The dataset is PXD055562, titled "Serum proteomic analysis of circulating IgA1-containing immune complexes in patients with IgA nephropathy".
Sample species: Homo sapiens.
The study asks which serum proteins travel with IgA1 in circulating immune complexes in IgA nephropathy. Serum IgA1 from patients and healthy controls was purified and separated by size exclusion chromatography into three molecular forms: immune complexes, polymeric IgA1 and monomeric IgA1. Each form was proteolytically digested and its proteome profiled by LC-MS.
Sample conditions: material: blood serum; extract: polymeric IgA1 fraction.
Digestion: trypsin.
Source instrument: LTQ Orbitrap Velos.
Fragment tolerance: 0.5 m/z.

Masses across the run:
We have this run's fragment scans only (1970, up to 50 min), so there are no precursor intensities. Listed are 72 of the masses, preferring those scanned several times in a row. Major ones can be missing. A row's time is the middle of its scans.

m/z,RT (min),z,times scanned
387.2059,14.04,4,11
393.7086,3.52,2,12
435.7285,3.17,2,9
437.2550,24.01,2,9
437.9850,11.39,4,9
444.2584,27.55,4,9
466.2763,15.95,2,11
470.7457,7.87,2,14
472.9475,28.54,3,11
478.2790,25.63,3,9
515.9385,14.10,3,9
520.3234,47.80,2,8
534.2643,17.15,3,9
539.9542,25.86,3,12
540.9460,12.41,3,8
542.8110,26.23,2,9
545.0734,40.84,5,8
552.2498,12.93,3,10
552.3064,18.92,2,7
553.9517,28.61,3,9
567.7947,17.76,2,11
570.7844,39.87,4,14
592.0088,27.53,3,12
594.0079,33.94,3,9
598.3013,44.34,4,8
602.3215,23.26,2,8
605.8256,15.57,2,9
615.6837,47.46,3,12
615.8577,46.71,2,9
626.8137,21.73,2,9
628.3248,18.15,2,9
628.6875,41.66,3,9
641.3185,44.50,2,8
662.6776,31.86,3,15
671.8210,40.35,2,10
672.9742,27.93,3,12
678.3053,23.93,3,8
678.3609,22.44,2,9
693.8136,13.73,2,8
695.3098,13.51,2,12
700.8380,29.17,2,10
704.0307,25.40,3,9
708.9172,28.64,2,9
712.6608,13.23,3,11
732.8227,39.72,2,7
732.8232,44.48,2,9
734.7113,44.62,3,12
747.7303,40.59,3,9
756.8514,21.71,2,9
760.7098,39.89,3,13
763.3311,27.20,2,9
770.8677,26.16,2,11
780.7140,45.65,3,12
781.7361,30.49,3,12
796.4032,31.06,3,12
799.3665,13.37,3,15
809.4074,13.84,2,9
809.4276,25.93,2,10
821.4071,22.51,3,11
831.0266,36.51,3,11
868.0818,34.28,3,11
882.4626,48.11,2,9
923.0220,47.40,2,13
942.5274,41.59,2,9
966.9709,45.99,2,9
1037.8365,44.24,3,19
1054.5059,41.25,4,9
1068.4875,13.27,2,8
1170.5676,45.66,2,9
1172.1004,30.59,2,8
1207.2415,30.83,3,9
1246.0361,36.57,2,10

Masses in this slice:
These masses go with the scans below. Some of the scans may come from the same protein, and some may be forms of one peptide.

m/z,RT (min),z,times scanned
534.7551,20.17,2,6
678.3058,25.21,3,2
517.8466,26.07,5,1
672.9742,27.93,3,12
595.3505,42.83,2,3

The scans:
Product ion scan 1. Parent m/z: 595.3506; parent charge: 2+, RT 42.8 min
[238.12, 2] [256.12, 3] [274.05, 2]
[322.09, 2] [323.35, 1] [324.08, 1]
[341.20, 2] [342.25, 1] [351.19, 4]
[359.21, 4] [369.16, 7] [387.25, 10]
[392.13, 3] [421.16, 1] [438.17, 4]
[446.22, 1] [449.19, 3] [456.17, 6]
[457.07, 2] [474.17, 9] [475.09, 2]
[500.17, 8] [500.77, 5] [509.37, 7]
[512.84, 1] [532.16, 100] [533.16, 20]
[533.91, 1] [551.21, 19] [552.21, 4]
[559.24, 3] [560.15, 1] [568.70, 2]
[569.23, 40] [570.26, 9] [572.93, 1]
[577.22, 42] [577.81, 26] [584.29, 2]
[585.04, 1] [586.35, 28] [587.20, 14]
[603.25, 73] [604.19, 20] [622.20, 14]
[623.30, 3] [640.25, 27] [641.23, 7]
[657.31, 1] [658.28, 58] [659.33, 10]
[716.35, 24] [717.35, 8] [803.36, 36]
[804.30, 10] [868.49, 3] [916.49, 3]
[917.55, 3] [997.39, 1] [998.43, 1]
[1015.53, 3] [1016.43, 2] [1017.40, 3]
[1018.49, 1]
Match: TFVLAPSSVLR
Match confidence: outside chance
Protein: Mineralization regulator ANKH (ANKH, Q9HCJ1), if the peptide is right
Ions assigned: b5 = 532.16 | y6 = 658.28 | b8 = 803.36 | precursor-H2O^2 = 586.35 | y6-H2O = 640.25 | b7 = 716.35 | b5 M+1 = 533.16 | y6 M+1 = 659.33 | y3 = 387.25 | b8 M+1 = 804.30 | y4 = 474.17 | b7 M+1 = 717.35 | y3-H2O = 369.16 | y4-H2O = 456.17 | b10 = 1015.53 | y4-H2O M+1 = 457.07 | b10 M+1 = 1016.43 | y4 M+1 = 475.09

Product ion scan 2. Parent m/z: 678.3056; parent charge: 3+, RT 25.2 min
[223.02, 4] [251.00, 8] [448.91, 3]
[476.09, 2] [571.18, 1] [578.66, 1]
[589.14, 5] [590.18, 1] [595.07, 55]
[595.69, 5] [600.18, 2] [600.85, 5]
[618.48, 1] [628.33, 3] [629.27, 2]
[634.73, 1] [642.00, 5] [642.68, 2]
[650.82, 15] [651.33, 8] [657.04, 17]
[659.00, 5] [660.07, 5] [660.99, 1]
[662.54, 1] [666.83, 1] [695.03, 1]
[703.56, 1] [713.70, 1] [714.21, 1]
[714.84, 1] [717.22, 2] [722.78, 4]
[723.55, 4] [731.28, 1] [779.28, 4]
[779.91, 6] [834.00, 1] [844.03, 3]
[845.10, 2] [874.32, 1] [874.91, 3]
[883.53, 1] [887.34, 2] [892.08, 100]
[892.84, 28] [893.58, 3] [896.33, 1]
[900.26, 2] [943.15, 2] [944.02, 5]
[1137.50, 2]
Match: M[Oxidation]CPQLQQYEMHGPEGLR
Match confidence: secure
Protein: Alpha-2-macroglobulin (A2M, P01023)
Ions assigned: y15^2 = 892.08 | y10^2 or y15^3 = 595.07 | b2 = 251.00 | y11^2 = 659.00 | b5 = 589.14 | y13^2 = 779.28 | a2 = 223.02 | y6 = 628.33 | y8^2 = 448.91 | b5 M+1 = 590.18

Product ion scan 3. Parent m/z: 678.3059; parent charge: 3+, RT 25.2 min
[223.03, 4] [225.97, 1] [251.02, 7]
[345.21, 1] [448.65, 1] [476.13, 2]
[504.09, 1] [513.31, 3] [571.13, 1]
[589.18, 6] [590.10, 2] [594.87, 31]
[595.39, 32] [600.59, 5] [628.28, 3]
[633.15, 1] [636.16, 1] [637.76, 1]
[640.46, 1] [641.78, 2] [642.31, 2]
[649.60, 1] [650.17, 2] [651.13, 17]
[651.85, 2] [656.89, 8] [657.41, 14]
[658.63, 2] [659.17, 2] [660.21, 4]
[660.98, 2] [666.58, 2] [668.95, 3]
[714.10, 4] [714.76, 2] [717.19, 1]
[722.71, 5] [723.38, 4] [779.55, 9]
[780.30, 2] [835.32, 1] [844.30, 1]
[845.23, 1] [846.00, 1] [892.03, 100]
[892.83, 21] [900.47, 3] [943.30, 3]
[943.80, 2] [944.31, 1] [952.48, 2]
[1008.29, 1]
The same precursor as scan 2 and at about the same time. The peaks in common include that scan's b2, b5, y6, y13^2 and y15^2.
Match: M[Oxidation]CPQLQQYEMHGPEGLR
Match confidence: secure
Protein: Alpha-2-macroglobulin (A2M, P01023)
Ions assigned: y15^2 = 892.03 | y10^2 = 594.87 | y13^2 = 779.55 | b2 = 251.02 | b5 = 589.18 | a2 = 223.03 | y16^2 = 943.30 | y9^2 = 513.31 | y6 = 628.28 | b5 M+1 = 590.10

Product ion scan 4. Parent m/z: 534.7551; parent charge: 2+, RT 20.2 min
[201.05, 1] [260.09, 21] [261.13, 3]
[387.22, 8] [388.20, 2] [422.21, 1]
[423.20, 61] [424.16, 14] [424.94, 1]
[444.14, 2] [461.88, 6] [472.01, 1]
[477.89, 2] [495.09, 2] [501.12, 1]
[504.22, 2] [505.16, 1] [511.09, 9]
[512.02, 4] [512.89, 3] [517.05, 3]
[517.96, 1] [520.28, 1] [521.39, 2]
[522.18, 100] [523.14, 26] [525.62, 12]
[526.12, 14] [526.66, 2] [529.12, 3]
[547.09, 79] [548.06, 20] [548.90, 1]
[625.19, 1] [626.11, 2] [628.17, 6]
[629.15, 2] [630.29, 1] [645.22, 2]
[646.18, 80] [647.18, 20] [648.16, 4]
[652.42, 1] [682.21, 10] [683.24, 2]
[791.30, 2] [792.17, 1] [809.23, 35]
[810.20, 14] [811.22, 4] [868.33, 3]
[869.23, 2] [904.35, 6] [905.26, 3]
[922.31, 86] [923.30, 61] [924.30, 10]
Match: QMYEEQIK
Match confidence: probable
Protein: Rho GTPase-activating protein 25 (ARHGAP25, P42331)
Ions assigned: b7 = 922.31 | y5 = 646.18 | b7 M+1 = 923.30 | b3 = 423.20 | y6 or b6 = 809.23 | y2 or b2 = 260.09 | y5 M+1 = 647.18 | b3 M+1 = 424.16 | precursor-H2O^2 = 525.62 | b7-H2O = 904.35 | y5-H2O = 628.17 | y4 = 517.05 | y4 M+1 = 517.96

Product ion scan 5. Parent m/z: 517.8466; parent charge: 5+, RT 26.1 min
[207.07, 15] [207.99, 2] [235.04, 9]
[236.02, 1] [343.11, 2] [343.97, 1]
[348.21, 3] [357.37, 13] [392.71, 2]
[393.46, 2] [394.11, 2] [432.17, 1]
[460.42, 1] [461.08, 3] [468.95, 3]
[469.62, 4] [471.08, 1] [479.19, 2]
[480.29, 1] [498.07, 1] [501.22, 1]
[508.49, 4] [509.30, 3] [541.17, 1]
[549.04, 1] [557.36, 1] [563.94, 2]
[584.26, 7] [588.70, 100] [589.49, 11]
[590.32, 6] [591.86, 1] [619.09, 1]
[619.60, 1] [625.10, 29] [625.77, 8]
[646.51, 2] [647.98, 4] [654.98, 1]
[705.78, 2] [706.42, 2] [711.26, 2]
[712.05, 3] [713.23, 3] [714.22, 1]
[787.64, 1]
Match: SFVHLEPMSHELPCGHTQTVQAH
Match confidence: secure
Protein: Alpha-2-macroglobulin (A2M, P01023)
Ions assigned: y17^3 = 625.10 | a2 = 207.07 | b6^2 = 357.37 | b2 = 235.04 | b5 = 584.26 | b11^2 = 647.98 | y12^2 = 646.51

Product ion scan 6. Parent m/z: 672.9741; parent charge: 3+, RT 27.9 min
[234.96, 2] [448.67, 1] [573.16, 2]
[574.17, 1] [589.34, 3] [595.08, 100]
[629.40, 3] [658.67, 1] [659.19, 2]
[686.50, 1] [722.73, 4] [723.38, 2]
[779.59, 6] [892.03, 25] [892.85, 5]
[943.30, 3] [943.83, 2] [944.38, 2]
Relative to scan 3, the neutral mass is about 16.00 Da lighter. Recurring here: scan 3's y13^2, y15^2 and y16^2.
Match: MCPQLQQYEMHGPEGLR
Match confidence: secure
Protein: Alpha-2-macroglobulin (A2M, P01023)
Ions assigned: y10^2 or y15^3 = 595.08 | y15^2 = 892.03 | y13^2 = 779.59 | y12^2 = 722.73 | y16^3 = 629.40 | y16^2 = 943.30

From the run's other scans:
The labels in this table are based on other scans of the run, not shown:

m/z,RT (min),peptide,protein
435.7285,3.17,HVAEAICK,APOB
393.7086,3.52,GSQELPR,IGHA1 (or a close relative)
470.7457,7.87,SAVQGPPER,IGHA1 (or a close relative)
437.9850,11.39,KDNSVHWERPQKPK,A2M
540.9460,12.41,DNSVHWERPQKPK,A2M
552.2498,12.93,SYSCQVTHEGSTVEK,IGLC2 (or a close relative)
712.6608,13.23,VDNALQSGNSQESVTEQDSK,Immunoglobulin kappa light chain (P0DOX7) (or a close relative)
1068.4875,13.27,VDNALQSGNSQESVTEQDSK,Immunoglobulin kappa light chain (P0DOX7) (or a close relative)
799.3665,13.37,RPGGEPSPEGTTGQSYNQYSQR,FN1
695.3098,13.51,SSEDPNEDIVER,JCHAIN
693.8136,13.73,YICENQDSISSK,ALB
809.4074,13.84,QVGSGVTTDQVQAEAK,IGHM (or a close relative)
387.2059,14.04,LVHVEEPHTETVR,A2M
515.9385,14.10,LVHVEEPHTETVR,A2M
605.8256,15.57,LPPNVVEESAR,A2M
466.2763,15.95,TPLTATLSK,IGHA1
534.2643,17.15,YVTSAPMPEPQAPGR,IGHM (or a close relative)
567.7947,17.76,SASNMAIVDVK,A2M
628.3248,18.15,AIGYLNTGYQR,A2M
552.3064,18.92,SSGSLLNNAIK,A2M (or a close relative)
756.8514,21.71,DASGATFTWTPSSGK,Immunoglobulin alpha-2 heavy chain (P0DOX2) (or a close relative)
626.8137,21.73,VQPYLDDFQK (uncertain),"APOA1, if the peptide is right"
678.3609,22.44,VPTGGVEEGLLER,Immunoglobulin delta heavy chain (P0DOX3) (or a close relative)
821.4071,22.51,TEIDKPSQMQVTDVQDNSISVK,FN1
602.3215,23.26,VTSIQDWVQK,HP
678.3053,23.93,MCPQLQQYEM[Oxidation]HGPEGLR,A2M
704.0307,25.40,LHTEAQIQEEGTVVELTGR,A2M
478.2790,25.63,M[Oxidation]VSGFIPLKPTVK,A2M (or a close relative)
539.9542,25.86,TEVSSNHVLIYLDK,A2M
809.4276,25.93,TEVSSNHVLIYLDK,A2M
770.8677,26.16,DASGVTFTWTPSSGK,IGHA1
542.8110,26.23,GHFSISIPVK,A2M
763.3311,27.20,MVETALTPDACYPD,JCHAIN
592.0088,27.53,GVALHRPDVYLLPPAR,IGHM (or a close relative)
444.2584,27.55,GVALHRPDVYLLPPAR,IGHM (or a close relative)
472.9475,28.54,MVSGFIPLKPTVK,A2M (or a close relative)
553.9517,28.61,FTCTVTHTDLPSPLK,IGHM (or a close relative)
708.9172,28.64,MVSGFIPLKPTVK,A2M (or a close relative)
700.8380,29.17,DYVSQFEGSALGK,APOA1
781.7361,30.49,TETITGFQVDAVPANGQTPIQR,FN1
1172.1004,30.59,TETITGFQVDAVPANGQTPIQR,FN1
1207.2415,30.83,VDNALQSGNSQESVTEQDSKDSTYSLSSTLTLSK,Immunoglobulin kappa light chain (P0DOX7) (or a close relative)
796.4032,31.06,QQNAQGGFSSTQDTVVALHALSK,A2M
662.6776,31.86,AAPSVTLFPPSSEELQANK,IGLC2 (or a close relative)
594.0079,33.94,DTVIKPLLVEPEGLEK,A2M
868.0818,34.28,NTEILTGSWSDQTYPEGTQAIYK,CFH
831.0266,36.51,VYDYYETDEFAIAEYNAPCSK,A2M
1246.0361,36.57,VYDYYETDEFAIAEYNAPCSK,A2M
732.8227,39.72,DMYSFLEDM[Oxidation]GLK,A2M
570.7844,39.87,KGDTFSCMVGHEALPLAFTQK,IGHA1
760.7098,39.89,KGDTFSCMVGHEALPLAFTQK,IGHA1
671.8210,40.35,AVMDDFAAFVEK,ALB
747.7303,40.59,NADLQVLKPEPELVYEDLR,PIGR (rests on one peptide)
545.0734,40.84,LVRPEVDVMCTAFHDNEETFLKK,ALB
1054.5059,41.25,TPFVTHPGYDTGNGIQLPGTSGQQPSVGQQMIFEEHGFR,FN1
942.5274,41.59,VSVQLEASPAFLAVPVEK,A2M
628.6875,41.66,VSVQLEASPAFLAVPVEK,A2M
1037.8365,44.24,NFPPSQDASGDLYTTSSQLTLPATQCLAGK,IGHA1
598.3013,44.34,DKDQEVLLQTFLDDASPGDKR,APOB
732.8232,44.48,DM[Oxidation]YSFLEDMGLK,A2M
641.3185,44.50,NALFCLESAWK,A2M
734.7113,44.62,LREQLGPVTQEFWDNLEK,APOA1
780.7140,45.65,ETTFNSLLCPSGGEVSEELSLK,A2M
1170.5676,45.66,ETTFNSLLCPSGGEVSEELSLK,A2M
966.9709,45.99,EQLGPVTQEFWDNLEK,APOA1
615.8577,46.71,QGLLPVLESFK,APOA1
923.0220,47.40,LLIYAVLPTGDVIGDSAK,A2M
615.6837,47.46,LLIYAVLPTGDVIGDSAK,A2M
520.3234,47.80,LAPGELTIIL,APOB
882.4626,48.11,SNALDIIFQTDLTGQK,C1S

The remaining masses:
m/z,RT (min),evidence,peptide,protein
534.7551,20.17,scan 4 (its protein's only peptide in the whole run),QMYEEQIK,ARHGAP25 (rests on one peptide)
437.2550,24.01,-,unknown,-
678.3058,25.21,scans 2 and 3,M[Oxidation]CPQLQQYEMHGPEGLR,A2M
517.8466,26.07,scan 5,SFVHLEPMSHELPCGHTQTVQAH,A2M
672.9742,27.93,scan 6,MCPQLQQYEMHGPEGLR,A2M
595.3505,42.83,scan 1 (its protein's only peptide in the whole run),TFVLAPSSVLR (only a guess),"ANKH, if the peptide is right (rests on one peptide)"

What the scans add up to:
- Scans 2, 3, 5 and 6: 2 peptides of Alpha-2-macroglobulin (A2M, P01023). These scans cover residues 457-479 and 688-704 of its 1474 residues.